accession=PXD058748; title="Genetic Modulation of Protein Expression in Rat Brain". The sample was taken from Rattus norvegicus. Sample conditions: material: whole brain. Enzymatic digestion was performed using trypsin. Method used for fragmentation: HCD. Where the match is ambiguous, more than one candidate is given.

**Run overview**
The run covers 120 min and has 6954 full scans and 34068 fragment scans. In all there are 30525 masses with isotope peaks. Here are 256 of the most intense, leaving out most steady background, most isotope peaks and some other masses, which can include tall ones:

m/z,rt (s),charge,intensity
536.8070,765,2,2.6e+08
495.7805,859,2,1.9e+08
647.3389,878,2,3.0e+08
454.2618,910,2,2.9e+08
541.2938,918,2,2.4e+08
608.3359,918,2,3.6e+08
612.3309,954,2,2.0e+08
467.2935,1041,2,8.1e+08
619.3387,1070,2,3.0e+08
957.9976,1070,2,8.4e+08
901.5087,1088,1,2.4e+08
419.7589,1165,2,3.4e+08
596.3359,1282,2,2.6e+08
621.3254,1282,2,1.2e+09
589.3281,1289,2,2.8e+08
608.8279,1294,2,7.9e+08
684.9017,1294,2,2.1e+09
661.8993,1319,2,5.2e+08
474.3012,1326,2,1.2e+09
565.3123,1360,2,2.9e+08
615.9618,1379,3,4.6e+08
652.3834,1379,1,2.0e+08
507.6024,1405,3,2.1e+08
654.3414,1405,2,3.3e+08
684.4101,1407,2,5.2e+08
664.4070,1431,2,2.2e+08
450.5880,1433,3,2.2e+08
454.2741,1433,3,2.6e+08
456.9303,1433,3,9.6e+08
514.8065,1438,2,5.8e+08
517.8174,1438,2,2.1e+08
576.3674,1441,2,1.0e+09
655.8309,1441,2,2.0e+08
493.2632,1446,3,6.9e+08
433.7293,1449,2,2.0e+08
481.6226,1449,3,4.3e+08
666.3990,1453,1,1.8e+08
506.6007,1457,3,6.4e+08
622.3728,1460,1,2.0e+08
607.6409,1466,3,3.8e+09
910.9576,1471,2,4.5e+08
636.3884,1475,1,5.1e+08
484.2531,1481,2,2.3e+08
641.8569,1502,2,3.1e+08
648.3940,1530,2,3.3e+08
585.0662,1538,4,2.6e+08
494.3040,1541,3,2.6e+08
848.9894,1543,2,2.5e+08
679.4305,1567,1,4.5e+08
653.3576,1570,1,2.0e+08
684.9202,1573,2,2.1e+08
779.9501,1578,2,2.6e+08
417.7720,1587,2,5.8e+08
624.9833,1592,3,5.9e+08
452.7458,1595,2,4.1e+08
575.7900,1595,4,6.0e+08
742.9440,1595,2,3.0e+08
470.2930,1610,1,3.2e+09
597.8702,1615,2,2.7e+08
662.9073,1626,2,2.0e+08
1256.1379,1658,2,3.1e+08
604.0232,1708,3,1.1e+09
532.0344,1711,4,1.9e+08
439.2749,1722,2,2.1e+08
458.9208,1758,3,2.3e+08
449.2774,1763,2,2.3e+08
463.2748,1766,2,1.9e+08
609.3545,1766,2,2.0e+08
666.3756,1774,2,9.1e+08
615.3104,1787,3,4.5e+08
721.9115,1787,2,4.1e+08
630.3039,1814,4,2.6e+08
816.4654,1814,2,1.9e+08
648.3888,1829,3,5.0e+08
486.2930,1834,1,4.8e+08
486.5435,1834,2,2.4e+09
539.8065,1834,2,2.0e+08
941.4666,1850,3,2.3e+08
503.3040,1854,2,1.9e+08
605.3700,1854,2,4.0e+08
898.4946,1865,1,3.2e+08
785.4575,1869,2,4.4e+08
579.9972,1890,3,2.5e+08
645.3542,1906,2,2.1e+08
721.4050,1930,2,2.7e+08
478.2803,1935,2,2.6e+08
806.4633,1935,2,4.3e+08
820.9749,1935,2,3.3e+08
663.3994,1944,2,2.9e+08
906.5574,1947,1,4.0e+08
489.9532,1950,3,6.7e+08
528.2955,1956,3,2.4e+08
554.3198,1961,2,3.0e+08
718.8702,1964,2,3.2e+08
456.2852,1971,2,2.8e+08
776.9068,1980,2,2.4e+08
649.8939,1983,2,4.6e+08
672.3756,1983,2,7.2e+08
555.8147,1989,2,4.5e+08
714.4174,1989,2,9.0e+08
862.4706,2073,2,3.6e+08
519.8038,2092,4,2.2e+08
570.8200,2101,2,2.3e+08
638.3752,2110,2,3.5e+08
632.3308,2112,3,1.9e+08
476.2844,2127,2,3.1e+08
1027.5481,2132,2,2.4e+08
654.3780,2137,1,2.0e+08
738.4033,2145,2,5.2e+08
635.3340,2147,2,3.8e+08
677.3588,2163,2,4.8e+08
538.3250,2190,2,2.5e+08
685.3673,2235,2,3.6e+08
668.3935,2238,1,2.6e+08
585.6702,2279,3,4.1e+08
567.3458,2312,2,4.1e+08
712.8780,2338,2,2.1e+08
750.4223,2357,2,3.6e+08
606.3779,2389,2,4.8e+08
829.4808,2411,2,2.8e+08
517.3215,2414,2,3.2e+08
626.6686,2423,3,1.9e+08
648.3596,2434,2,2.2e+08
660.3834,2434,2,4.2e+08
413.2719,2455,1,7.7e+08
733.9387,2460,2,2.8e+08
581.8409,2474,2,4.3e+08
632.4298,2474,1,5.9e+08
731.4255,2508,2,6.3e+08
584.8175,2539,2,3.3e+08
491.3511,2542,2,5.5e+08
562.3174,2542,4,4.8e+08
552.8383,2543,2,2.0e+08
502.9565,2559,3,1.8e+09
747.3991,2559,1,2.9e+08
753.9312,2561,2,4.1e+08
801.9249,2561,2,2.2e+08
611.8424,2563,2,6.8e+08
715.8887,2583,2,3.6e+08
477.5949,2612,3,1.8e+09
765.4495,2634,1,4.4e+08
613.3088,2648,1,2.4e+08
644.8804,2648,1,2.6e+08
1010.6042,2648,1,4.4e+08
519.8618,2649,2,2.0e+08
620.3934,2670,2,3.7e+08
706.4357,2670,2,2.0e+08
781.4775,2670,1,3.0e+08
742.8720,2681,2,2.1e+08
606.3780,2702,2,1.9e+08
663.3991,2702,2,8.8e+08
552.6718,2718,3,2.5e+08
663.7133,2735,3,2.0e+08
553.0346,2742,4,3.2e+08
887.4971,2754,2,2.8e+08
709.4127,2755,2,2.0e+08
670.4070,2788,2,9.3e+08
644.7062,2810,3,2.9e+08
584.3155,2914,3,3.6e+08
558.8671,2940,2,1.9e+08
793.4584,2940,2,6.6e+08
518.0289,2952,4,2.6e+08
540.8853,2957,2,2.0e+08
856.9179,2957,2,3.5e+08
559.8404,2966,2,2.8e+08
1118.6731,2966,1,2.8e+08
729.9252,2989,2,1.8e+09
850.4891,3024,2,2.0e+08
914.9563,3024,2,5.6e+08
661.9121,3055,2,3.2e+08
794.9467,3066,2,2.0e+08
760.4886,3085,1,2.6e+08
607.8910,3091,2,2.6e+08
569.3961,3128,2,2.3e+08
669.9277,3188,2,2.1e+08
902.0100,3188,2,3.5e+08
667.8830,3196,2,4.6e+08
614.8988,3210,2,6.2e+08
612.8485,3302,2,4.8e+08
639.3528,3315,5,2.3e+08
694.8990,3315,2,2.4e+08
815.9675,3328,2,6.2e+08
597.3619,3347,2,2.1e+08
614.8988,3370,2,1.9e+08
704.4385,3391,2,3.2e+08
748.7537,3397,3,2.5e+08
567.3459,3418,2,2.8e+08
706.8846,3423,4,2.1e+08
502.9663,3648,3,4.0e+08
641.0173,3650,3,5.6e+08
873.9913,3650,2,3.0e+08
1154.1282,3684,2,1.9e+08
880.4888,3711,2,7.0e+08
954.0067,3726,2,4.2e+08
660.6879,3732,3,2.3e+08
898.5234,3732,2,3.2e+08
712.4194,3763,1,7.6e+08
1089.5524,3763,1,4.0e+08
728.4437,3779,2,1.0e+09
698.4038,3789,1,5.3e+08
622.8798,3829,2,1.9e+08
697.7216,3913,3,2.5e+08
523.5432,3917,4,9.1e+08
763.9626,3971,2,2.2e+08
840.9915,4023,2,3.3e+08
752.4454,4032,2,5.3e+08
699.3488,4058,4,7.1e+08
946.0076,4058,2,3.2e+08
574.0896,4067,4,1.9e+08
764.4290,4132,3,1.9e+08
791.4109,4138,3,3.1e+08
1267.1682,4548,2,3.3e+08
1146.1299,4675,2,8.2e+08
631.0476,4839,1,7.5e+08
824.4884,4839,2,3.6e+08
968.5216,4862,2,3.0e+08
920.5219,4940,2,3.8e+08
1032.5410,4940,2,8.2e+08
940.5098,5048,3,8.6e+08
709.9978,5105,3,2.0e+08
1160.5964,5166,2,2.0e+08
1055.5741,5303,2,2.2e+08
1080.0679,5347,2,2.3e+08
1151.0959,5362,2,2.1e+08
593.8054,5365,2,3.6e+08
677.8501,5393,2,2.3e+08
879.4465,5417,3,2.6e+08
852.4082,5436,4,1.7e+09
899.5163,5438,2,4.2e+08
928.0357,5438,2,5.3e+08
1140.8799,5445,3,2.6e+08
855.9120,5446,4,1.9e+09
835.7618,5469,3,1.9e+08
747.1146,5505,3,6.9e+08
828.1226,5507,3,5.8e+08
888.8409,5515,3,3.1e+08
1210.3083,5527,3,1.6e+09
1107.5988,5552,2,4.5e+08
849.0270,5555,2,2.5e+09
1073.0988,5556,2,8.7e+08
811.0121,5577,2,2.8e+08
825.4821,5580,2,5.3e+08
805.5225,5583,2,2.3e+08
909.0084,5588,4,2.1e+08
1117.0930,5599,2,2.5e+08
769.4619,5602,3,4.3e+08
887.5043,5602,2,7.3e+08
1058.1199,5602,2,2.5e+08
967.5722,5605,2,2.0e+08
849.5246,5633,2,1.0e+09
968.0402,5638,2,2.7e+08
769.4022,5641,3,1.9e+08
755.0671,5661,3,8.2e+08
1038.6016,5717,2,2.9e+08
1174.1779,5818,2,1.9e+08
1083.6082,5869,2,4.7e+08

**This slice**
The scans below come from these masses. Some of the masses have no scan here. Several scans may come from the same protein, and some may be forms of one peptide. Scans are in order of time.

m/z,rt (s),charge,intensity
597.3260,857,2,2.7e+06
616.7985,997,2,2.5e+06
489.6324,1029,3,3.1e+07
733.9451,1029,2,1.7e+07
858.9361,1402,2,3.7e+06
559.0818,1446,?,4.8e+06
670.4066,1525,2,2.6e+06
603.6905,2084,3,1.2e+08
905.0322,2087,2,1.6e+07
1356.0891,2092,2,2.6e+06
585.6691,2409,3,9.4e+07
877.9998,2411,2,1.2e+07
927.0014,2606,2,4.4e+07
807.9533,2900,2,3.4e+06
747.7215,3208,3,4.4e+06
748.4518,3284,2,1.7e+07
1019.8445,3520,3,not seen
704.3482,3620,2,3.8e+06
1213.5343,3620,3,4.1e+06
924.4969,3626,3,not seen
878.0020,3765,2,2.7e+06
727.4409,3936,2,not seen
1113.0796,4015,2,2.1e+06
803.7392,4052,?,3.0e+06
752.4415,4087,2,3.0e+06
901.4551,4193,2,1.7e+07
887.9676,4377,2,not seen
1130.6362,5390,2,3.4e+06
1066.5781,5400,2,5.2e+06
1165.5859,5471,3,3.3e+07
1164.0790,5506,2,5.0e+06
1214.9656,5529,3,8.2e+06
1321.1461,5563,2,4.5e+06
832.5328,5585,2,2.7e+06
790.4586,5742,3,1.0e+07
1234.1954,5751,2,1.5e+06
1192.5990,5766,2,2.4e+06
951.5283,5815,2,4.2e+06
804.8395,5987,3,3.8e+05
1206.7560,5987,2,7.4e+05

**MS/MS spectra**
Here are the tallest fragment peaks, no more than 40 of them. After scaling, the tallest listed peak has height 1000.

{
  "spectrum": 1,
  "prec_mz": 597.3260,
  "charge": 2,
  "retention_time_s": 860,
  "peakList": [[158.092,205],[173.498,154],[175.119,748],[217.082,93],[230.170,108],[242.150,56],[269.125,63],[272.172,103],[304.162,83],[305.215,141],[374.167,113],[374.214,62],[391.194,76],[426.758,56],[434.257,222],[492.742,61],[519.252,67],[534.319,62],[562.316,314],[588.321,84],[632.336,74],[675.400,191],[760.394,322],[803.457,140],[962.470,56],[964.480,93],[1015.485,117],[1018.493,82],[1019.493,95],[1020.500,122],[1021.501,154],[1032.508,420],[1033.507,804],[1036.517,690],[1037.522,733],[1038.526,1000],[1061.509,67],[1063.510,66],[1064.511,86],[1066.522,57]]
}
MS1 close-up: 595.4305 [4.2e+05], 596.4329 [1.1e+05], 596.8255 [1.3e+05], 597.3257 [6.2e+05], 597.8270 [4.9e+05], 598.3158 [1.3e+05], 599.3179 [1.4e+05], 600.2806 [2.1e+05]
What each peak is: y1 (175.119), y6 (760.394), b2 (562.316), b1 (434.257), y1-NH3 (158.092), b3 (675.400), cleaved tag (305.215), b4 (803.457), y3-NH3 (374.167), p-H2O^2+ (588.321), y2 (304.162), y3 (391.194), y5 (632.336), y4 (519.252), a2 (534.319)
Proposed sequence: (+304.21)-EQLQSER, 0.99

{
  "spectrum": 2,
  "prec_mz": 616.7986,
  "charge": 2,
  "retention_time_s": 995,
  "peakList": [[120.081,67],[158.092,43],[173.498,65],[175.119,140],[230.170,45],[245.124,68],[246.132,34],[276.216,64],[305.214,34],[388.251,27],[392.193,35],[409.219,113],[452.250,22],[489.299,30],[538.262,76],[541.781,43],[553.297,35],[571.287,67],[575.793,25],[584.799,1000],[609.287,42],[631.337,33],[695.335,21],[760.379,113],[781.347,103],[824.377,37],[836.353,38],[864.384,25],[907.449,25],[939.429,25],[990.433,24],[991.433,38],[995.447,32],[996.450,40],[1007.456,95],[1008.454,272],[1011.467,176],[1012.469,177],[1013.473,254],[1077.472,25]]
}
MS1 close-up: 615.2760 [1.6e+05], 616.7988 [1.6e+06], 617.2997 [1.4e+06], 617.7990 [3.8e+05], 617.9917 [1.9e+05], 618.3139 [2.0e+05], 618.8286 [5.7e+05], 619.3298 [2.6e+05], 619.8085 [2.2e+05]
What each peak is: p-CH4SO^2+ (584.799), y1 (175.119), b5-CH4SO (760.379), y3 (409.219), y7 (781.347), y4 (538.262), y2-NH3 (245.124), Imm-F (120.081), y1-NH3 (158.092), b5 (824.377), y3-NH3 (392.193), cleaved tag (305.214), b4-CH4SO (631.337), b6-CH4SO (907.449), b1 (452.250), b4 (695.335)
Proposed sequence: (+304.21)-M(+15.99)GGEEFSR, 0.99

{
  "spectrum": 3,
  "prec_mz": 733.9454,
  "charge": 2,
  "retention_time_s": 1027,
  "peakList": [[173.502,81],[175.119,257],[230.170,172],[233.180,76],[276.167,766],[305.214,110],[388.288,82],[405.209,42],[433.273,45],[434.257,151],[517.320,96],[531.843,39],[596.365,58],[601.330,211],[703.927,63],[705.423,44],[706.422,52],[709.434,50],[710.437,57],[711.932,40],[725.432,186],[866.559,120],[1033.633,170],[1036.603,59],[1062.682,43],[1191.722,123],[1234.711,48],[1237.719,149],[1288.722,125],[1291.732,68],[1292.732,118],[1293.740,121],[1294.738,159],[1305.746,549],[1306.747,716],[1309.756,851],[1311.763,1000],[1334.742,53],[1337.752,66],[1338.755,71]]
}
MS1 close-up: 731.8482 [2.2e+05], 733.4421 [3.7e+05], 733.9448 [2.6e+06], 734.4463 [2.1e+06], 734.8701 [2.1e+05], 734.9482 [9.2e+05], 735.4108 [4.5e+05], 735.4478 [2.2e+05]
What each peak is: y2 (276.167), y1 (175.119), y5 (601.330), p-NH3^2+ (725.432), y6 (1033.633), b1 (434.257), b5 (1191.722), b2 (866.559), cleaved tag (305.214), y6^2+ (517.320), b5^2+ (596.365), b4 (1062.682), y3 (405.209), b4^2+ (531.843)
Proposed sequence: (+304.21)-EK(+304.21)PVETR, 0.98

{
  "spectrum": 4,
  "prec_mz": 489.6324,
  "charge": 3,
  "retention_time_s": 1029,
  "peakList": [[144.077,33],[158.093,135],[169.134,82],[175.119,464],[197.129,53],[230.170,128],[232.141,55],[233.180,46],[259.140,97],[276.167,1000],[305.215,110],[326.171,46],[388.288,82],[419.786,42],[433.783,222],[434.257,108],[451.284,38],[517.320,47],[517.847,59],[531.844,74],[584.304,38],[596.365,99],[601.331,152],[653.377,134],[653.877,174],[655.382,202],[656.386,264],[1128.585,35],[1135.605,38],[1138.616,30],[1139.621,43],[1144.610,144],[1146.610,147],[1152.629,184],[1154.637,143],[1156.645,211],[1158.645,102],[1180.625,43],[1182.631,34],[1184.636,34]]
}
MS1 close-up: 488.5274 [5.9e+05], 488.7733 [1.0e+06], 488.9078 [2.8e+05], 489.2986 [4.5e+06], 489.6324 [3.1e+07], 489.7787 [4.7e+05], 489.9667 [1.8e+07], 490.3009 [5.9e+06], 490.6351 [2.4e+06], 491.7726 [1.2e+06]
Same neutral mass as scan 3, in a different charge state and at about the same time. Shared peaks include that scan's b1, b4^2+, b5^2+, y1, y2, y5 and y6^2+.
What each peak is: y2 (276.167), y1 (175.119), b2^2+ (433.783), y5 (601.331), y1-NH3 (158.093), cleaved tag (305.215), b1 (434.257), b5^2+ (596.365), y2-NH3 (259.140), internal PV-CO (169.134), b4^2+ (531.844), internal PV (197.129), y6^2+ (517.320), internal PVE (326.171), y5-NH3 (584.304)
Proposed sequence: (+304.21)-EK(+304.21)PVETR, 0.98

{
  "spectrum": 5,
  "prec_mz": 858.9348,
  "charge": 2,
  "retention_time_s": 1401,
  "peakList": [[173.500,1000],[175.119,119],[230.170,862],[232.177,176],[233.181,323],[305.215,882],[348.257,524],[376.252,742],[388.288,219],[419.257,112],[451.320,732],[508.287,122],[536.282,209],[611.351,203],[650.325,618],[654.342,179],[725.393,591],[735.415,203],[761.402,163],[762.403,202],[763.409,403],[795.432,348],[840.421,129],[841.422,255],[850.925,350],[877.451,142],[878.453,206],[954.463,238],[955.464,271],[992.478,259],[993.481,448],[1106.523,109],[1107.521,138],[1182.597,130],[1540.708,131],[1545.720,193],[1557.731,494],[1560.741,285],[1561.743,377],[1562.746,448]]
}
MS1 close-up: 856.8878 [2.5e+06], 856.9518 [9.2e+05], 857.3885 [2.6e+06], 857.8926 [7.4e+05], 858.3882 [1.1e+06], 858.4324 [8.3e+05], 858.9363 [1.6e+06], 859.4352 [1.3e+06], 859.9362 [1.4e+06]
What each peak is: cleaved tag (305.215), b1 (376.252), y1 (451.320), b3 (650.325), y3 (725.393), a1 (348.257), b4 (763.409), y5 iso1 (955.464), b6 (992.478), y5 (954.463), b2 (536.282), y2 (611.351), a4 (735.415), b5 (877.451), b7 iso1 (1107.521), y4 (840.421), a2 (508.287), b7 (1106.523)
Proposed sequence: (+304.21)-AC(+57.02)NLNDNC(+57.02)K(+304.21), 0.99

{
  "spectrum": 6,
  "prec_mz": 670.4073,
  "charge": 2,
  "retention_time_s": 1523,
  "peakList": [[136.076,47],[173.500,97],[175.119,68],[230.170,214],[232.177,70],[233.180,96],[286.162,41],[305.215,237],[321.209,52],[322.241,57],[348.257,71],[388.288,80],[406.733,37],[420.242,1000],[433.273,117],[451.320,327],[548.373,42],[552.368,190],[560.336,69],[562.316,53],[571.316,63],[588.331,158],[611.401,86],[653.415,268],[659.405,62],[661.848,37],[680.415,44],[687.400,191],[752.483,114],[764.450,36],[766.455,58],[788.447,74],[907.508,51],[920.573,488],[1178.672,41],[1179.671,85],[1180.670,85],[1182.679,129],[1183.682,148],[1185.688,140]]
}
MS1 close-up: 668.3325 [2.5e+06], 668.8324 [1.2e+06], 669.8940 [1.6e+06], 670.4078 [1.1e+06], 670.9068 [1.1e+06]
What each peak is: b1 (420.242), y6 (920.573), y1 (451.320), y3 (653.415), cleaved tag (305.215), b4 (687.400), y2 (552.368), b3 (588.331), y4 (752.483), b5 (788.447), a3 (560.336), a4 (659.405)
Proposed sequence: (+304.21)-DPAVTTK(+304.21), 0.99

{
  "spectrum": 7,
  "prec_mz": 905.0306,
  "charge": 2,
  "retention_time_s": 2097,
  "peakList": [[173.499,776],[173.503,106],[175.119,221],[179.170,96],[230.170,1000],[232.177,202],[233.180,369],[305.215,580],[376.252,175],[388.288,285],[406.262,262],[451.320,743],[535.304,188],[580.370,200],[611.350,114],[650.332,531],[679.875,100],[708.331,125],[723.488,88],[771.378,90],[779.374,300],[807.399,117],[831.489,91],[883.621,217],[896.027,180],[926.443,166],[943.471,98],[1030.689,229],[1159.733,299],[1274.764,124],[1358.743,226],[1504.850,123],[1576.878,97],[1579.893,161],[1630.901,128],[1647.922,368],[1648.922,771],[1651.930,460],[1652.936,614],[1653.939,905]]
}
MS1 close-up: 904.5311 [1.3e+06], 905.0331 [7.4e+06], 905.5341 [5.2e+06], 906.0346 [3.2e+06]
What each peak is: y1 (451.320), cleaved tag (305.215), b3 (650.332), b4 (779.374), y4 (1159.733), b1 (406.262), y3 (1030.689), b6 (1358.743), y2 (883.621), y4^2+ (580.370), b2 (535.304), p-H2O^2+ (896.027), b5 (926.443), y5 (1274.764), b6^2+ (679.875)
Proposed sequence: (+304.21)-TEDEFK(+304.21)K(+304.21), 0.99

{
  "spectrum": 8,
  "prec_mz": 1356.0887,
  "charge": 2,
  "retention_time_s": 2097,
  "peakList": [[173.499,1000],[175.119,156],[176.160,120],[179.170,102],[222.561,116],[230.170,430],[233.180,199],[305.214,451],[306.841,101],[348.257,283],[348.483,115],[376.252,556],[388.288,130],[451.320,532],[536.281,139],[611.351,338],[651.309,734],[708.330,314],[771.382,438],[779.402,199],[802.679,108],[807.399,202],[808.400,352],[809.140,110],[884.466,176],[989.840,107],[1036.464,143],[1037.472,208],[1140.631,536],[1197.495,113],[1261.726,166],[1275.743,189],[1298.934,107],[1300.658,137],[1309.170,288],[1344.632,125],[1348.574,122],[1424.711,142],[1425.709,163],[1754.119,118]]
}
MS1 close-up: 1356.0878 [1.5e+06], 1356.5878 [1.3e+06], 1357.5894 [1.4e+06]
What each peak is: b3 (651.309), b1 (376.252), y1 (451.320), cleaved tag (305.214), y3 (771.382), y2 (611.351), b4 (708.330), a1 (348.257), b5 (807.399), a5 (779.402), y4 (884.466), b7 (1036.464), b2 (536.281)
Proposed sequence: (+304.21)-AC(+57.02)DGVNDC(+57.02)GDQSDELC(+57.02)C(+57.02)K(+304.21), 0.99

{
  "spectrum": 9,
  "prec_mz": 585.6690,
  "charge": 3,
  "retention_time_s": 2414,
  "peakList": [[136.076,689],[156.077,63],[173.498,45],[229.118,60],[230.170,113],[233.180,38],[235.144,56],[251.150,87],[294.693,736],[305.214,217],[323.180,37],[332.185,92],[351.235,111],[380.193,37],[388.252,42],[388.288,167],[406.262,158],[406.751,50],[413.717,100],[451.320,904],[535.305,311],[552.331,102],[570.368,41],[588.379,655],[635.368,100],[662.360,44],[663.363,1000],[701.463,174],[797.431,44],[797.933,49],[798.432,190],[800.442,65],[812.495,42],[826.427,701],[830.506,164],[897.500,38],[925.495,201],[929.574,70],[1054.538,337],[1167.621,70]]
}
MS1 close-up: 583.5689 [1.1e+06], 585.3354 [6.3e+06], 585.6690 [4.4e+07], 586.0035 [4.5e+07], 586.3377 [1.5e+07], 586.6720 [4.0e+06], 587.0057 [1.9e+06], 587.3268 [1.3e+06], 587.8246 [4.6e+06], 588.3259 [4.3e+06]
What each peak is: b3 (663.363), y1 (451.320), y2^2+ (294.693), b4 (826.427), Imm-Y (136.076), y2 (588.379), b6 (1054.538), b2 (535.305), cleaved tag (305.214), b5 (925.495), a4 (798.432), y3 (701.463), y4 (830.506), b1 (406.262), y3^2+ (351.235), a3 (635.368), internal LH (251.150), b7 (1167.621), y5 (929.574), internal VE (229.118), y4-H2O^2+ (406.751), y4-H2O (812.495), y2-H2O (570.368), a5 (897.500), internal ELH (380.193)
Proposed sequence: (+304.21)-TEQYVELHK(+304.21), 0.99

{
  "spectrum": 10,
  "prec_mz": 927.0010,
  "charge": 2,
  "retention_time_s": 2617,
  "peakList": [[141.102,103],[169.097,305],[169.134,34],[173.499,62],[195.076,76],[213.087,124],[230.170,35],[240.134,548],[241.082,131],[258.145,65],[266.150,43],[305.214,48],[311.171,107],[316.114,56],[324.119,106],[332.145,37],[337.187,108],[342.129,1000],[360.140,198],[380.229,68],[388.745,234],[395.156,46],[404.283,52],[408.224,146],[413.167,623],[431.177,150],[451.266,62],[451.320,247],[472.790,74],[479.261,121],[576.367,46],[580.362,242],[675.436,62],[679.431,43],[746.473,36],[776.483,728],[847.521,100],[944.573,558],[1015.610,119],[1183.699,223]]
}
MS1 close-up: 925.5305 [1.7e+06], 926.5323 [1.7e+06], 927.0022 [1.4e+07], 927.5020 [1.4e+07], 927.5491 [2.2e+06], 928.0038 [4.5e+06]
What each peak is: b3-H2O (342.129), y4 (776.483), b4-H2O (413.167), y6 (944.573), internal APA (240.134), internal AP (169.097), y1 (451.320), y2 (580.362), y9 (1183.699), b3 (360.140), b4 (431.177), internal PAAPA (408.224), b2-H2O (241.082), internal PAAPAA (479.261), y7 (1015.610), internal PAAP (337.187), internal APAA (311.171), internal AP-CO (141.102), y5 (847.521), cleaved tag (305.214), y3 (679.431), internal PAP (266.150), a3 (332.145)
Proposed sequence: (+42.01)-SETAPAAPAAPAPVEK(+304.21), 0.99

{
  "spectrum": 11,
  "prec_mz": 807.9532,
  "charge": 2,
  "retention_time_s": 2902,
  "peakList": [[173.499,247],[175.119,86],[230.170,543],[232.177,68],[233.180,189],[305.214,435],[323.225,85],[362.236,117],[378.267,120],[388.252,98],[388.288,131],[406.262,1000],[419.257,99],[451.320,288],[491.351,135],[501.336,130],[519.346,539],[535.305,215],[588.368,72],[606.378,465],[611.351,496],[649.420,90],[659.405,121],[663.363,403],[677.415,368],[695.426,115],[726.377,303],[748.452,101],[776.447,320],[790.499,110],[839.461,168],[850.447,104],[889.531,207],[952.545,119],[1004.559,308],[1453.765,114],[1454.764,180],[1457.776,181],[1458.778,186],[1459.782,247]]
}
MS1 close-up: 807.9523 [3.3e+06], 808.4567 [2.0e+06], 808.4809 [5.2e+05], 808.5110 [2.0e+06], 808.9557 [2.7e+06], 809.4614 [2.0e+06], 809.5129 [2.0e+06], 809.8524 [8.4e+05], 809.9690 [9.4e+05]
What each peak is: b1 (406.262), y2 (611.351), cleaved tag (305.214), b3 (663.363), b4 (776.447), b6 (1004.559), y3 (726.377), y1 (451.320), b2 (535.305), b5 (889.531), y4 (839.461), a1 (378.267), y5 (952.545), a4 (748.452)
Proposed sequence: (+304.21)-TEQLLDC(+57.02)K(+304.21), 0.99

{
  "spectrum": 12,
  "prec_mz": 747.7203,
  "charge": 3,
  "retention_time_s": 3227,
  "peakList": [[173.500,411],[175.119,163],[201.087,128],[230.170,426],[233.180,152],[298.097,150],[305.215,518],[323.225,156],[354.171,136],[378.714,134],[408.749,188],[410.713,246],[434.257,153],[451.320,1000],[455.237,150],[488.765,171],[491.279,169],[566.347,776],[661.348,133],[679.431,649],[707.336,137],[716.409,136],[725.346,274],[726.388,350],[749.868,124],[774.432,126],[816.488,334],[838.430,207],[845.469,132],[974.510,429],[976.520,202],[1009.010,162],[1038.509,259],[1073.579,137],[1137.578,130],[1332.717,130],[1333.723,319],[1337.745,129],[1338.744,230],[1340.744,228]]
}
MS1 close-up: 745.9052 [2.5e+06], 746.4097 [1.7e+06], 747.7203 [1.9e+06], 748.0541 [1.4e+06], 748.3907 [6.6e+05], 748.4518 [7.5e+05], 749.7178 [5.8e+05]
What each peak is: y1 (451.320), y2 (566.347), y3 (679.431), cleaved tag (305.215), b7-CH4SO (974.510), p-CH4SO^3+ (726.388), y4 (816.488), b4 (725.346), b7 (1038.509), b5 (838.430), y5 (976.520), y4^2+ (408.749), y5^2+ (488.765), b2 (491.279), internal C(+57.02)H (298.097), b8-CH4SO (1073.579), b4-H2O (707.336), b4-CH4SO (661.348), b6-CH4SO (845.469), b8 (1137.578), internal AE (201.087), b5-CH4SO (774.432)
Proposed sequence: (+304.21)-GEM(+15.99)SLAEVQC(+57.02)HLDK(+304.21), 0.99

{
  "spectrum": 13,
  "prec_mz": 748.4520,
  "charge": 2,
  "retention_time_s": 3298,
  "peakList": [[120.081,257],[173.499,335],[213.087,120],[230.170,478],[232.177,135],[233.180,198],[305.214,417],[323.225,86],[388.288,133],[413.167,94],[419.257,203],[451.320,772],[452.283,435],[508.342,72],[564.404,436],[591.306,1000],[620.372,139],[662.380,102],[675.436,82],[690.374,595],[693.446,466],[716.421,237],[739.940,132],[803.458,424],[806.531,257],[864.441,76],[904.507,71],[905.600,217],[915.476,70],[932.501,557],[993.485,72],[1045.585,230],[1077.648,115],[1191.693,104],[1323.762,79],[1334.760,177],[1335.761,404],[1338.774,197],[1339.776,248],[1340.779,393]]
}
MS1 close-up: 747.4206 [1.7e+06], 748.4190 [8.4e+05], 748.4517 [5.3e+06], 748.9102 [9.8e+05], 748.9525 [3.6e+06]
What each peak is: b3 (591.306), y1 (451.320), b4 (690.374), b6 (932.501), y3 (693.446), y2 (564.404), b5 (803.458), cleaved tag (305.214), y4 (806.531), b7 (1045.585), y5 (905.600), b1 (419.257), p-NH3^2+ (739.940), y7 (1077.648), a4 (662.380), y3-H2O (675.436), a6 (904.507), b6-NH3 (915.476)
Proposed sequence: (+304.21)-NGDVIELK(+304.21), 0.99

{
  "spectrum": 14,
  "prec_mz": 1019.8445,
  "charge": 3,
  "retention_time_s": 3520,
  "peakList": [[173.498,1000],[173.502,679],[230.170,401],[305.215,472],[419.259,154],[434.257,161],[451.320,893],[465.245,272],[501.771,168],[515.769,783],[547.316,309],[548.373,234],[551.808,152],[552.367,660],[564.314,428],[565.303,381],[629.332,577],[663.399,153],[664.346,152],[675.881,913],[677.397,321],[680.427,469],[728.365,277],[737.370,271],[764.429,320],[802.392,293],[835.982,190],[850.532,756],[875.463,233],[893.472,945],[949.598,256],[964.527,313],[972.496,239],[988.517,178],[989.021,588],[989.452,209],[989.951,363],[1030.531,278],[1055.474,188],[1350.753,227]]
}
What each peak is: b5 (893.472), y1 (451.320), b6^2+ (515.769), y5 (850.532), y2 (552.367), b8^2+ (629.332), cleaved tag (305.215), y3 (680.427), b2 (564.314), b7^2+ (565.303), b15^2+ iso1 (989.951), b3 (677.397), b4 (764.429), b6 (1030.531), b10-H2O^2+ (728.365), b1 (465.245), b10^2+ (737.370), y6 (949.598), b5-H2O (875.463), b15^2+ (989.452), y3-NH3 (663.399)
Proposed sequence: (+304.21)-C(+57.02)VISEHVQSEETC(+57.02)GGMVGIQTK(+304.21), 0.99

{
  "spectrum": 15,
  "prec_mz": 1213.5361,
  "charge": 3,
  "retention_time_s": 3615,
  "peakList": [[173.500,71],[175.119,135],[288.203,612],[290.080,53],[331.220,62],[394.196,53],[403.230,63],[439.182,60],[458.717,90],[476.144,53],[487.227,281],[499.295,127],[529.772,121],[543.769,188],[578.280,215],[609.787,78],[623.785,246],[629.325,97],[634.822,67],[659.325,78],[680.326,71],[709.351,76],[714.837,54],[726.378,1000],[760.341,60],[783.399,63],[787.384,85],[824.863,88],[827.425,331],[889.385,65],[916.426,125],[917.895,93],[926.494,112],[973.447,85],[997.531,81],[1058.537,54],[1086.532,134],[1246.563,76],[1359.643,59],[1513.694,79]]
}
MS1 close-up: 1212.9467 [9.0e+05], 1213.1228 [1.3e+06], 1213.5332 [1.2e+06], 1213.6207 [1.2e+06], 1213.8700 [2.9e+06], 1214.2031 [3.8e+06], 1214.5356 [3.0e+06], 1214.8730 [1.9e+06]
What each peak is: y6 (726.378), y2 (288.203), y7 (827.425), b6^2+ (487.227), b8^2+ (623.785), b7^2+ (543.769), y1 (175.119), b7 (1086.532), b2 (499.295), b5 (916.426), y8 (926.494), y5 (629.325), b13^2+ (917.895), b5^2+ (458.717), b11^2+ (824.863), b6 (973.447), b4 (787.384), y9 (997.531), y14 (1513.694), b3 (659.325), y6-NH3 (709.351), b8 (1246.563), b9^2+ (680.326), b12^2+ (889.385), y3 (403.230), b10^2+ (760.341), internal PPED (439.182), b9 (1359.643), a7 (1058.537), internal C(+57.02)EEG (476.144), internal C(+57.02)E (290.080), b4^2+ (394.196)
Proposed sequence: (+304.21)-GHC(+57.02)QEGLC(+57.02)IC(+57.02)EEGYQGPDC(+57.02)SAVTPPEDLR, 0.98

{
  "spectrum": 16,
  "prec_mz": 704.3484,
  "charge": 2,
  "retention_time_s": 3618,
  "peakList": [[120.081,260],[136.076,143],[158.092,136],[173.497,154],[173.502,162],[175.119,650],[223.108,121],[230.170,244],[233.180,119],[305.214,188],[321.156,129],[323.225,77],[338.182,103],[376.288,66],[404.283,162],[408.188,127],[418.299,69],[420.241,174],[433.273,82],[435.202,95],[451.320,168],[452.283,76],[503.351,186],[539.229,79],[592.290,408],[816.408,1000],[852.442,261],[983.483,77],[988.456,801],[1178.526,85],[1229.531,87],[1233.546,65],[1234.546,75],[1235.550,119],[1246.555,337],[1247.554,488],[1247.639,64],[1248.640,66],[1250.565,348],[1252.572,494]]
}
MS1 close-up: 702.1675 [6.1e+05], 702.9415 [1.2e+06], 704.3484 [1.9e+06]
What each peak is: y6 (816.408), y8 (988.456), y1 (175.119), b3 (592.290), b5 (852.442), Imm-F (120.081), cleaved tag (305.214), b1 (420.241), Imm-Y (136.076), y1-NH3 (158.092), y2-NH3 (321.156), y3-NH3 (408.188), y2 (338.182), y4-NH3 (539.229), b6 (983.483)
Proposed sequence: (+304.21)-DGDLFMSYR, 0.99

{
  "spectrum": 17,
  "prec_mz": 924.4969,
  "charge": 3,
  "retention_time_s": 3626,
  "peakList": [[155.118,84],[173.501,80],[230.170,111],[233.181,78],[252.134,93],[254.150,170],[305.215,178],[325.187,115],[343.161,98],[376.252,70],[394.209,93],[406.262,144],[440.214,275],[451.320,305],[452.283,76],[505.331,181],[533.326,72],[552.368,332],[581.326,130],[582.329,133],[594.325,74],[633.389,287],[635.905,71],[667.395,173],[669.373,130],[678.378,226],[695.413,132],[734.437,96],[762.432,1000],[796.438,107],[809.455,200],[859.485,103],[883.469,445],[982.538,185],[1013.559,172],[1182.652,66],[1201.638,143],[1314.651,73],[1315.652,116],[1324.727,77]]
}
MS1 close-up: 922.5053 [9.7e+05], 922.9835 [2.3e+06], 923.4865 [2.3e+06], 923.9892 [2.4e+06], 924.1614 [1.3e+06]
What each peak is: b4 (762.432), y5 (883.469), y2 (552.368), y1 (451.320), b3 (633.389), y6 (982.538), b2 (505.331), cleaved tag (305.215), y3 (667.395), b7 (1013.559), b1 (406.262), y4 (796.438), b5 (859.485), a4 (734.437), internal PPG (252.134), y10 (1324.727), y8 (1182.652)
Proposed sequence: (+304.21)-TVQEPPGSM(+15.99)SIAASLVSEDTK(+304.21), 0.90

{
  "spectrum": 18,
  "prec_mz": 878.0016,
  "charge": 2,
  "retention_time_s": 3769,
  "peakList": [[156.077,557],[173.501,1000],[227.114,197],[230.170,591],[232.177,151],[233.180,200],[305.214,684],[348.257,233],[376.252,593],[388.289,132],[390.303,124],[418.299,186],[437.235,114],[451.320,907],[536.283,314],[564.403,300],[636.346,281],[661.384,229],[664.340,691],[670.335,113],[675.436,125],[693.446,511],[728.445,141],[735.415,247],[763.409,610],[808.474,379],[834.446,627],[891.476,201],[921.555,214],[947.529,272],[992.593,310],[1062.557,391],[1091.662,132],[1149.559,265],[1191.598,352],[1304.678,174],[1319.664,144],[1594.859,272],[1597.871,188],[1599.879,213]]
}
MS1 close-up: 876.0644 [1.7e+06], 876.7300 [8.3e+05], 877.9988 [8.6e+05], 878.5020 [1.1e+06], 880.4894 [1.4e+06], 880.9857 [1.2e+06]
What each peak is: y1 (451.320), b3 (664.340), cleaved tag (305.214), b5 (834.446), b4 (763.409), b1 (376.252), y3 (693.446), b7 (1062.557), y4 (808.474), b8 (1191.598), b2 (536.283), y6 (992.593), y2 (564.403), a3 (636.346), b6 (947.529), a4 (735.415), a1 (348.257), y5 (921.555), b9 (1304.678), y7 (1091.662), y3-H2O (675.436)
Proposed sequence: (+304.21)-AC(+57.02)QVALDEIK(+304.21), 0.99

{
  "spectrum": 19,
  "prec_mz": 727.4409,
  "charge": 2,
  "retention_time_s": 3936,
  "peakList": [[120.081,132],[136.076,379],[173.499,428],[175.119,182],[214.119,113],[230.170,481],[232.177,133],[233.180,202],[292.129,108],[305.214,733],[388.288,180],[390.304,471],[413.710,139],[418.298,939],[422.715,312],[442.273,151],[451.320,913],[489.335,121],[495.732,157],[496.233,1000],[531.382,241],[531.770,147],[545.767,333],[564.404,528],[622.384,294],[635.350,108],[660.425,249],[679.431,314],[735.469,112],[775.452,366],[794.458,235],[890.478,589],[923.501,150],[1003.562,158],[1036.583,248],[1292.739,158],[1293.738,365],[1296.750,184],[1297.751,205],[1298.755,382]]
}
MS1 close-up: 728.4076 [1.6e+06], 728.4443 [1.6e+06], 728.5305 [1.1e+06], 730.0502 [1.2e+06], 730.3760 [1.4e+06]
What each peak is: b1 (418.298), y1 (451.320), cleaved tag (305.214), b5 (890.478), y2 (564.404), a1 (390.304), b4 (775.452), y3 (679.431), b3 (660.425), y6 (1036.583), b2 (531.382), y4 (794.458), b6 (1003.562), y5 (923.501)
Proposed sequence: (+304.21)-ILEDDLK(+304.21), 0.99

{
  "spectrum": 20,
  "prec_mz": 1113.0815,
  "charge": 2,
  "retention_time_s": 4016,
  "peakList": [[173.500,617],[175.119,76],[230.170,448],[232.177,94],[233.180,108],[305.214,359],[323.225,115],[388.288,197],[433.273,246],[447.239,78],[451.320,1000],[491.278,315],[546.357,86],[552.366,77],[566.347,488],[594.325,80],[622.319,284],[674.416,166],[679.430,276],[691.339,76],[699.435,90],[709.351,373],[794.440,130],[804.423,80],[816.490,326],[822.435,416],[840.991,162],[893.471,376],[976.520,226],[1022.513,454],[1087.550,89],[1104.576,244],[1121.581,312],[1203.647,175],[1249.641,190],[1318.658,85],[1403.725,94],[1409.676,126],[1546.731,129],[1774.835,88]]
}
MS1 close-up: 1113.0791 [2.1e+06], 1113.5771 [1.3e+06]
Against scan 12, the neutral mass is about 15.99 Da lighter. Shared peaks include scan 12's b2, y1, y2, y3, y4 and y5. Shifted by that mass: that scan's b4 to 709.351, b5 to 822.435, b7 to 1022.513, b8 to 1121.581.
What each peak is: y1 (451.320), y2 (566.347), b7 (1022.513), b5 (822.435), b6 (893.471), b4 (709.351), cleaved tag (305.214), y4 (816.490), b2 (491.278), b8 (1121.581), b3 (622.319), y3 (679.430), y6 (1104.576), y5 (976.520), b9 (1249.641), y7 (1203.647), a5 (794.440), b11 (1546.731), b10 (1409.676), y9 (1403.725), y6-NH3 (1087.550), b13 (1774.835), a3 (594.325), b5-H2O (804.423), b4-H2O (691.339)
Proposed sequence: (+304.21)-GEMSLAEVQC(+57.02)HLDK(+304.21), 0.99

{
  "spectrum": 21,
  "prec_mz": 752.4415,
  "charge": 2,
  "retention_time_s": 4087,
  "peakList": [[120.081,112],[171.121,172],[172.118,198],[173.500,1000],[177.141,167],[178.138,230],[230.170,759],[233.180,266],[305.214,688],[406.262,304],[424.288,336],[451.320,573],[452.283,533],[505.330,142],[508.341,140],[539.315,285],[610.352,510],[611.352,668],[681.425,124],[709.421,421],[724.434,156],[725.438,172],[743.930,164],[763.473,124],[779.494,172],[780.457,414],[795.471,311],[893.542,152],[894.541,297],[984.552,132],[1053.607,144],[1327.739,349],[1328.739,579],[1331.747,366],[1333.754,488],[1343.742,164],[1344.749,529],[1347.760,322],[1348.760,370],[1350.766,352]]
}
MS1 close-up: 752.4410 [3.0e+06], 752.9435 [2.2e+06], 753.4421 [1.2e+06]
What each peak is: cleaved tag (305.214), y2 (611.352), y1 (451.320), b1 (452.283), b3 (610.352), b4 (709.421), b5 (780.457), a1 (424.288), y4 (795.471), y5 (894.541), b2 (539.315), p-NH3^2+ (743.930), y3 (724.434), b6 (893.542), a4 (681.425), Imm-F (120.081)
Proposed sequence: (+304.21)-FSAVALC(+57.02)K(+304.21), 0.90

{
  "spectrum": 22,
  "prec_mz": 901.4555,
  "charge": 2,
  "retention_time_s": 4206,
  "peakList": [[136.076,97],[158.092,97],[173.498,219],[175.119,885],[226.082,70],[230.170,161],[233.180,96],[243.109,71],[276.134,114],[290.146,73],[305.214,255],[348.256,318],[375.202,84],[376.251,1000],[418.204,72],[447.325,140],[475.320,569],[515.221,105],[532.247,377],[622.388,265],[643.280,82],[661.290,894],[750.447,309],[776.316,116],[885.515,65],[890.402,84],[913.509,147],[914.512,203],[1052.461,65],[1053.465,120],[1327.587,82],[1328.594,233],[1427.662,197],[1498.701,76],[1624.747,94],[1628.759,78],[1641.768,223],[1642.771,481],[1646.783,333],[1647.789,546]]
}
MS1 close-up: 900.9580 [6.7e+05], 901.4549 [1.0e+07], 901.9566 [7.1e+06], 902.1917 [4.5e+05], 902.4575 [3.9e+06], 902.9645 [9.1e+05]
What each peak is: b1 (376.251), y5 (661.290), y1 (175.119), b2 (475.320), y4 (532.247), a1 (348.256), b4 (750.447), b3 (622.388), cleaved tag (305.214), b5 (913.509), a2 (447.325), y6 (776.316), internal FQ (276.134), y4-NH3 (515.221), y1-NH3 (158.092), Imm-Y (136.076), internal VFQ (375.202), y10 (1327.587), y5-H2O (643.280), y2 (290.146), y3 (418.204), internal NQ (243.109), y8 (1052.461), a5 (885.515)
Proposed sequence: (+304.21)-AVFQYIDENQDR, 0.99

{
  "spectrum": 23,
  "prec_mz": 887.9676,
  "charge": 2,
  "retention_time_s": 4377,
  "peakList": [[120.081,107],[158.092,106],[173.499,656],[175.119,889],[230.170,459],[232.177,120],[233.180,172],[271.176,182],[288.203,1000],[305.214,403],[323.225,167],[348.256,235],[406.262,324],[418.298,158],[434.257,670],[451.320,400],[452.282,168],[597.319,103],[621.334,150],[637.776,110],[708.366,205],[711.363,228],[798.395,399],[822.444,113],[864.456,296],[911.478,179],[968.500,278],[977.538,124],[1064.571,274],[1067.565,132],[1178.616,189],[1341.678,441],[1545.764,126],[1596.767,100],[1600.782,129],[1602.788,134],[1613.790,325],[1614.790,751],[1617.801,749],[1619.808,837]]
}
What each peak is: y2 (288.203), y1 (175.119), b1 (434.257), y12 (1341.678), cleaved tag (305.214), b4 (798.395), a1 (406.262), y8 (864.456), b6 (968.500), y10 (1064.571), b3 (711.363), y6 (708.366), y11 (1178.616), y2-NH3 (271.176), b5 (911.478), y5 (621.334), b7 (1067.565), y9 (977.538), Imm-F (120.081), y1-NH3 (158.092), b2 (597.319)
Proposed sequence: (+304.21)-EYNSIGVSGFEIR, 0.99

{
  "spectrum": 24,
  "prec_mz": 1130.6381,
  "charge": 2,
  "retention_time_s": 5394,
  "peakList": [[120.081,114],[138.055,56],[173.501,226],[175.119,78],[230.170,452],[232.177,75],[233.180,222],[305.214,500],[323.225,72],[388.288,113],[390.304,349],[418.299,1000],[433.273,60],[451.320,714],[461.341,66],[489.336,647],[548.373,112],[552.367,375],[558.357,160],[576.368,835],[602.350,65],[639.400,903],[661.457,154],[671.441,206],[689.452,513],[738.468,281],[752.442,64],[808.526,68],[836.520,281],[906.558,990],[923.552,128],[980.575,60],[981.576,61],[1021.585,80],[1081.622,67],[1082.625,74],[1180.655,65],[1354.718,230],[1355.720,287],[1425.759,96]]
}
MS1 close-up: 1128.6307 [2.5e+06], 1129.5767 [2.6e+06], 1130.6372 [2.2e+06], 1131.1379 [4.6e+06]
What each peak is: b1 (418.299), y6 (906.558), y3 (639.400), b3 (576.368), y1 (451.320), b2 (489.336), b4 (689.452), cleaved tag (305.214), y2 (552.367), a1 (390.304), b11 iso1 (1355.720), y4 (738.468), b5 (836.520), b11 (1354.718), b4-H2O (671.441), b3-H2O (558.357), a4 (661.457), b6 (923.552), Imm-F (120.081), a3 (548.373), y7 (1021.585), b8 iso1 (1082.625), a5 (808.526), b8 (1081.622), a2 (461.341), b7 iso1 (981.576), b7 (980.575)
Proposed sequence: (+304.21)-LASIFSGTGTDPAVSTK(+304.21), 0.99

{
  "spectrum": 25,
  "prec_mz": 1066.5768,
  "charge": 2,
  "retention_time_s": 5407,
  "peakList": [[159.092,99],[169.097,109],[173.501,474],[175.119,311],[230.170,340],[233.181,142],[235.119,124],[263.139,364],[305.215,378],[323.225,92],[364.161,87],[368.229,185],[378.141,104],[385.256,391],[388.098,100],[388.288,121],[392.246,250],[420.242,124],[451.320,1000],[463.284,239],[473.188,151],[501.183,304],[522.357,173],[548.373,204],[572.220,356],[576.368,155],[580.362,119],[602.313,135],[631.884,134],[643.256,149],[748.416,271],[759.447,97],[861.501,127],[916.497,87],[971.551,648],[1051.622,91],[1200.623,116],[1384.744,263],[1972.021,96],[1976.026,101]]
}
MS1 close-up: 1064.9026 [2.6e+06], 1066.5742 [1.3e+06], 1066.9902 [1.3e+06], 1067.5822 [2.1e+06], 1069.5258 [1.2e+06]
What each peak is: y9 (971.551), y3 (385.256), cleaved tag (305.215), y1 (175.119), b5 (748.416), y13 (1384.744), b1 (392.246), b2 (463.284), a3 (548.373), y3-NH3 (368.229), b3 (576.368), b6 (861.501), y11 (1200.623)
Proposed sequence: (+304.21)-SALGDLANDSSLGLEPLR, 0.99

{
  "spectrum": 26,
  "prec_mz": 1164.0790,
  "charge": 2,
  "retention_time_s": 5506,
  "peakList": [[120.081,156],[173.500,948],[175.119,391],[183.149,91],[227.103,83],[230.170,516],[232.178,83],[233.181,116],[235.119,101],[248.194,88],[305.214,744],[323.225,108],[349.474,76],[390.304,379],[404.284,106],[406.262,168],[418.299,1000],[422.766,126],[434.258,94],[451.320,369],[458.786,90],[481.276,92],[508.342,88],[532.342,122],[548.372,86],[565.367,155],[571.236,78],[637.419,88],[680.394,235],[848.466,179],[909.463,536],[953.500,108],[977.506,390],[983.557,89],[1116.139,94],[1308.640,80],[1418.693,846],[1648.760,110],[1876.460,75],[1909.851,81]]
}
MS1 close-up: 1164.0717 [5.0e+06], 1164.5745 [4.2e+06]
What each peak is: b1 (418.299), y13 (1418.693), cleaved tag (305.214), b5 (909.463), y1 (175.119), y9 (977.506), a1 (390.304), b3 (680.394), y8 (848.466), Imm-F (120.081), b2 (565.367), y17 (1909.851), internal PTQDE (571.236)
Proposed sequence: (+304.21)-IFDNDPTQDEMSSLLAAR, 0.90

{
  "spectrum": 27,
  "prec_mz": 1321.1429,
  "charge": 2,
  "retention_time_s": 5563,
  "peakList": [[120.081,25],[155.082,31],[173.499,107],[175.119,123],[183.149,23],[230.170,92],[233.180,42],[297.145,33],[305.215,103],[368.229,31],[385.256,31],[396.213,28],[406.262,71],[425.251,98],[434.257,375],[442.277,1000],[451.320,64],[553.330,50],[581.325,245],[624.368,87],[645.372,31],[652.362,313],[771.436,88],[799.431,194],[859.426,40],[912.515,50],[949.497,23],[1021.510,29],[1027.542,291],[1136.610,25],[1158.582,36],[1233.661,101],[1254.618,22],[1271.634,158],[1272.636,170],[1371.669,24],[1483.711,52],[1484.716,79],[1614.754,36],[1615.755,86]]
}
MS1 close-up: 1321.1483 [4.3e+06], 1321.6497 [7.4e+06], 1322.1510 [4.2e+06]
What each peak is: y4 (442.277), b1 (434.257), b3 (652.362), b6 (1027.542), b2 (581.325), b4 (799.431), y13 iso1 (1272.636), y13 (1271.634), y1 (175.119), cleaved tag (305.215), y4-NH3 (425.251), a4 (771.436), a3 (624.368), b11 (1484.716), a1 (406.262), y15 (1483.711), a2 (553.330), b5 (912.515), y8 (859.426), b7 (1158.582), y16 (1614.754), y3 (385.256), internal GP (155.082), y3-NH3 (368.229), Imm-F (120.081), y13-NH3 (1254.618)
Proposed sequence: (+304.21)-EFAFLDMPDGGQGISSQDGPLR, 0.99

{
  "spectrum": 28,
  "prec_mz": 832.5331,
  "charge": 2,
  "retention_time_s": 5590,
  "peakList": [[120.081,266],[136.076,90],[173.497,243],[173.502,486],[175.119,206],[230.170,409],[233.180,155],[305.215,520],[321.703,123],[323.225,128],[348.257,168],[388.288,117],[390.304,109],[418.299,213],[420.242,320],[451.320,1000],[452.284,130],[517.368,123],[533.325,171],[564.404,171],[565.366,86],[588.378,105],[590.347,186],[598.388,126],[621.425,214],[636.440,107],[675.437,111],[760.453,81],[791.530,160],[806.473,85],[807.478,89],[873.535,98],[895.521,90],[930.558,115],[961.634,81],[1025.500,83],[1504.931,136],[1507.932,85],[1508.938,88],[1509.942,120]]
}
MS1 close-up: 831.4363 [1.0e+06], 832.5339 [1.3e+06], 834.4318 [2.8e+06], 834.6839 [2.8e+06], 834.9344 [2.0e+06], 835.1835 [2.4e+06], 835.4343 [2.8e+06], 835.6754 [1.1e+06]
What each peak is: y1 (451.320), cleaved tag (305.215), b1 (420.242), y3 (621.425), b3 (590.347), b2 (533.325), y2 (564.404), y5 (791.530), b7 (930.558), b6 (873.535), b5 (760.453), y7 (961.634)
Proposed sequence: (+304.21)-DLGLGLGLGLK(+304.21), 0.99

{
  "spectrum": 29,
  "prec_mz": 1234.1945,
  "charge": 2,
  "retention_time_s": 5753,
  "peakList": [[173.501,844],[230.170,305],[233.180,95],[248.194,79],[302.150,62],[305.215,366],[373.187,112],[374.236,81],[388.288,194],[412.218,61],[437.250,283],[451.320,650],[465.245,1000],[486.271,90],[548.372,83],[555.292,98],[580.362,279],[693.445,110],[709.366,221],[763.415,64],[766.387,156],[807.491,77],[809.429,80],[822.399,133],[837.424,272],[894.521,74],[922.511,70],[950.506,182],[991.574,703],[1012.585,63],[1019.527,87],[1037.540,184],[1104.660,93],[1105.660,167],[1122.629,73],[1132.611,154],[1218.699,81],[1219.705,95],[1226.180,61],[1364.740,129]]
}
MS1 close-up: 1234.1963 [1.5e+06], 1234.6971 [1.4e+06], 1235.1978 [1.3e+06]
What each peak is: b1 (465.245), y6 (991.574), y1 (451.320), cleaved tag (305.215), a1 (437.250), y2 (580.362), b5 (837.424), b3 (709.366), b7 (1037.540), b6 (950.506), b4 (766.387), b8-H2O (1132.611), internal PFGA (373.187), y3 (693.445), y8 iso1 (1219.705), y7 (1104.660), internal PFGAL (486.271), b7-H2O (1019.527), y8 (1218.699), a5 (809.429), y4 (807.491), y5 (894.521), a6 (922.511), internal PFG (302.150), internal NLPS (412.218)
Proposed sequence: (+304.21)-C(+57.02)PFGALSIVNLPSNLEK(+304.21), 0.99

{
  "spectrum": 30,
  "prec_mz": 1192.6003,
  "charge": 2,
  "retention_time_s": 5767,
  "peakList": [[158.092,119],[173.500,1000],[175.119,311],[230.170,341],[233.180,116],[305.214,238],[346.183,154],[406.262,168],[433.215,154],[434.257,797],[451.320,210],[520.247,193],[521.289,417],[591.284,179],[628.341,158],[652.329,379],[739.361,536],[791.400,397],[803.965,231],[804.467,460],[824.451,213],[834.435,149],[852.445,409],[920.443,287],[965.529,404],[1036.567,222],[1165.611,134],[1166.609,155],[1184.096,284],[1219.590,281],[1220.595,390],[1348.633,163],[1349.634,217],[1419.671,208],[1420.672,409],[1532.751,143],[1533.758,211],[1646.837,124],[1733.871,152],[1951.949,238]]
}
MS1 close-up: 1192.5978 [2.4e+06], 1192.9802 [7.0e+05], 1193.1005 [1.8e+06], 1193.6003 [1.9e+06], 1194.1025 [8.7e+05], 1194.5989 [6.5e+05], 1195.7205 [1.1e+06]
What each peak is: b1 (434.257), b4 (739.361), b2 (521.289), b5 (852.445), b6 (965.529), y9 (791.400), y13 iso1 (1220.595), b3 (652.329), y1 (175.119), y10 (920.443), p-NH3^2+ (1184.096), y13 (1219.590), cleaved tag (305.214), b7 (1036.567), y14 iso1 (1349.634), a5 (824.451), y16 iso1 (1533.758), y15 (1419.671), y6 (520.247), y7 (591.284), a1 (406.262), y14 (1348.633), b8 iso1 (1166.609), y4 (346.183), y5 (433.215), b5-H2O (834.435), y16 (1532.751), b8 (1165.611), y1-NH3 (158.092)
Proposed sequence: (+304.21)-ESMSLLAEGLEESLASSGGGR, 0.99

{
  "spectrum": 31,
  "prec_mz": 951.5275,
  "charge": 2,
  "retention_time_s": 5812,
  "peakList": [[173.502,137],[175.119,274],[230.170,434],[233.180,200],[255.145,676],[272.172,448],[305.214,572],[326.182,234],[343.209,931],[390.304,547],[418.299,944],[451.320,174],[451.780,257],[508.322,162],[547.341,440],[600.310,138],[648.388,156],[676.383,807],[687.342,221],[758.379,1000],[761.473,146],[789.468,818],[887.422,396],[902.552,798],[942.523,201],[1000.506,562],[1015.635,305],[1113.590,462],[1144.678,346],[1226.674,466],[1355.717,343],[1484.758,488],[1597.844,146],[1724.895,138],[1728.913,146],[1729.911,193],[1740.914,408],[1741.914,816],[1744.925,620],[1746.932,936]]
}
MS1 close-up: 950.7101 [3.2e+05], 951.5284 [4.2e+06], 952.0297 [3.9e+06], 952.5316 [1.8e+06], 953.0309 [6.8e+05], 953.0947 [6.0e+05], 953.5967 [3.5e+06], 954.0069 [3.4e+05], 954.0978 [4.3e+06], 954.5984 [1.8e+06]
What each peak is: y7 (758.379), b1 (418.299), y3 (343.209), b4 (789.468), b3 (676.383), b5 (902.552), y2-NH3 (255.145), cleaved tag (305.214), y9 (1000.506), a1 (390.304), y13 (1484.758), y11 (1226.674), y10 (1113.590), y2 (272.172), b2 (547.341), y8 (887.422), b7 (1144.678), y12 (1355.717), b6 (1015.635), y1 (175.119), y3-NH3 (326.182), y6 (687.342), p-H2O^2+ (942.523), a3 (648.388), a4 (761.473), y5 (600.310)
Proposed sequence: (+304.21)-LEELLLEASQEAPR, 0.99

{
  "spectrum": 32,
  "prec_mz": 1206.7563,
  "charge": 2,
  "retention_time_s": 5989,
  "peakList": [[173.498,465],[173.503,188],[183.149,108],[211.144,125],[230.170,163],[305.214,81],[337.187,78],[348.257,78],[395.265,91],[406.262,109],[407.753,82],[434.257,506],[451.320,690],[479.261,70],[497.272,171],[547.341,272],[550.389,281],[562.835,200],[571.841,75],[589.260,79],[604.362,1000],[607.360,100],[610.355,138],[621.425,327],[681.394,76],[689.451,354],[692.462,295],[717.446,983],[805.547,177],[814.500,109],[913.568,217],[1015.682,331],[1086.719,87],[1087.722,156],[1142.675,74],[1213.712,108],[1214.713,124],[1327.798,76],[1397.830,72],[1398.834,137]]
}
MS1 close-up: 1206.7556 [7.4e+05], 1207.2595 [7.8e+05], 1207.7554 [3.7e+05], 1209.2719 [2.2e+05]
What each peak is: b3 (604.362), b4 (717.446), y1 (451.320), b1 (434.257), a4 (689.451), y7 (1015.682), y3 (621.425), y4 (692.462), y2 (550.389), b2 (547.341), b6 (913.568), y5 (805.547), internal PVGTAA (497.272), internal LP (211.144), b10 iso1 (1214.713), a1 (406.262), b5 (814.500), b10 (1213.712), internal LP-CO (183.149), internal IAPI (395.265), y8 (1086.719), cleaved tag (305.214), b9 (1142.675), b12 (1397.830)
Proposed sequence: (+304.21)-ELGLPVGTAAIAPIIAAVK(+304.21), 0.99

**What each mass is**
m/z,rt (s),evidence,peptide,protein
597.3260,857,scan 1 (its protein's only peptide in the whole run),(+304.21)-EQLQSER,Cwf19l2 (rests on one peptide)
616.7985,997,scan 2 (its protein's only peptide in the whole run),(+304.21)-M(+15.99)GGEEFSR,Atl1 (rests on one peptide)
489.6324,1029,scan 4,(+304.21)-EK(+304.21)PVETR,Tmod2
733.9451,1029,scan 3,(+304.21)-EK(+304.21)PVETR,Tmod2
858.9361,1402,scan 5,(+304.21)-AC(+57.02)NLNDNC(+57.02)K(+304.21),Gfra2
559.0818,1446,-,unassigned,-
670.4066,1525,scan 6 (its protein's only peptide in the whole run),(+304.21)-DPAVTTK(+304.21),Dnmt3a (rests on one peptide)
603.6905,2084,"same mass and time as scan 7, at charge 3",(+304.21)-TEDEFK(+304.21)K(+304.21),Pdia3
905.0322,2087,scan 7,(+304.21)-TEDEFK(+304.21)K(+304.21),Pdia3
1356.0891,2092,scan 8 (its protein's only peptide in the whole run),(+304.21)-AC(+57.02)DGVNDC(+57.02)GDQSDELC(+57.02)C(+57.02)K(+304.21),Cfi (rests on one peptide)
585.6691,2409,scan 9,(+304.21)-TEQYVELHK(+304.21),Gphn
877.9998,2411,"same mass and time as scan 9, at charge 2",(+304.21)-TEQYVELHK(+304.21),Gphn
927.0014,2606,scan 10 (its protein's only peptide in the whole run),(+42.01)-SETAPAAPAAPAPVEK(+304.21),H4f3 (rests on one peptide)
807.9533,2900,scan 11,(+304.21)-TEQLLDC(+57.02)K(+304.21),Ccdc88a
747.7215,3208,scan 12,(+304.21)-GEM(+15.99)SLAEVQC(+57.02)HLDK(+304.21),Itpr1
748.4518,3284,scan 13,(+304.21)-NGDVIELK(+304.21),Ptpn11
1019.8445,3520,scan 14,(+304.21)-C(+57.02)VISEHVQSEETC(+57.02)GGMVGIQTK(+304.21),Gsdme
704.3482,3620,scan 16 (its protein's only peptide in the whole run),(+304.21)-DGDLFMSYR,Nt5c2 (rests on one peptide)
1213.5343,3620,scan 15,(+304.21)-GHC(+57.02)QEGLC(+57.02)IC(+57.02)EEGYQGPDC(+57.02)SAVTPPEDLR,Tnr
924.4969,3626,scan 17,(+304.21)-TVQEPPGSM(+15.99)SIAASLVSEDTK(+304.21),Relch
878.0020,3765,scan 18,(+304.21)-AC(+57.02)QVALDEIK(+304.21),Arfgef2
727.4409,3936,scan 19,(+304.21)-ILEDDLK(+304.21),Abce1
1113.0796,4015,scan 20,(+304.21)-GEMSLAEVQC(+57.02)HLDK(+304.21),Itpr1
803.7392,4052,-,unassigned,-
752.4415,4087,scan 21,(+304.21)-FSAVALC(+57.02)K(+304.21),Uchl1
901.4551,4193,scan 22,(+304.21)-AVFQYIDENQDR,Cndp2
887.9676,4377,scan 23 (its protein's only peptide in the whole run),(+304.21)-EYNSIGVSGFEIR,Slitrk4 (rests on one peptide)
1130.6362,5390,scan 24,(+304.21)-LASIFSGTGTDPAVSTK(+304.21),Gfra2
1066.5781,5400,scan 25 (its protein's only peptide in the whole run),(+304.21)-SALGDLANDSSLGLEPLR,Rnf130 (rests on one peptide)
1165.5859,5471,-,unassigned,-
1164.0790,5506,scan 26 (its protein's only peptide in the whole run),(+304.21)-IFDNDPTQDEMSSLLAAR,Kalrn (rests on one peptide)
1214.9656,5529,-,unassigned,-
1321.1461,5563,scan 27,(+304.21)-EFAFLDMPDGGQGISSQDGPLR,Gsdme
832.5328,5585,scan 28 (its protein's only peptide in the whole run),(+304.21)-DLGLGLGLGLK(+304.21),Rbm42 (rests on one peptide)
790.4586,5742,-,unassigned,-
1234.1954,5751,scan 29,(+304.21)-C(+57.02)PFGALSIVNLPSNLEK(+304.21),Abce1
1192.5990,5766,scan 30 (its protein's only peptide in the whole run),(+304.21)-ESMSLLAEGLEESLASSGGGR,Nup133 (rests on one peptide)
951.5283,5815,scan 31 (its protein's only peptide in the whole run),(+304.21)-LEELLLEASQEAPR,Ppp1r37 (rests on one peptide)
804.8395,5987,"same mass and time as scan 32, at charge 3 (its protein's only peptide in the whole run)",(+304.21)-ELGLPVGTAAIAPIIAAVK(+304.21),Elac2 (rests on one peptide)
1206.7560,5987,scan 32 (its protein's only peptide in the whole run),(+304.21)-ELGLPVGTAAIAPIIAAVK(+304.21),Elac2 (rests on one peptide)

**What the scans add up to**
- Scans 5 and 24: 2 peptides of GDNF family receptor alpha-2 (Gfra2, O35977). These scans cover residues 141-157 and 167-175 of its 464 residues.
- Scans 14 and 27: 2 peptides of Gasdermin E (Gsdme, F1MAG0). These scans cover residues 168-189 and 262-283 of its 513 residues.
- Scans 19 and 29: 2 peptides of ATP-binding cassette sub-family E member 1 (Abce1, A6IYH8). These scans cover residues 65-81 and 159-165 of its 599 residues.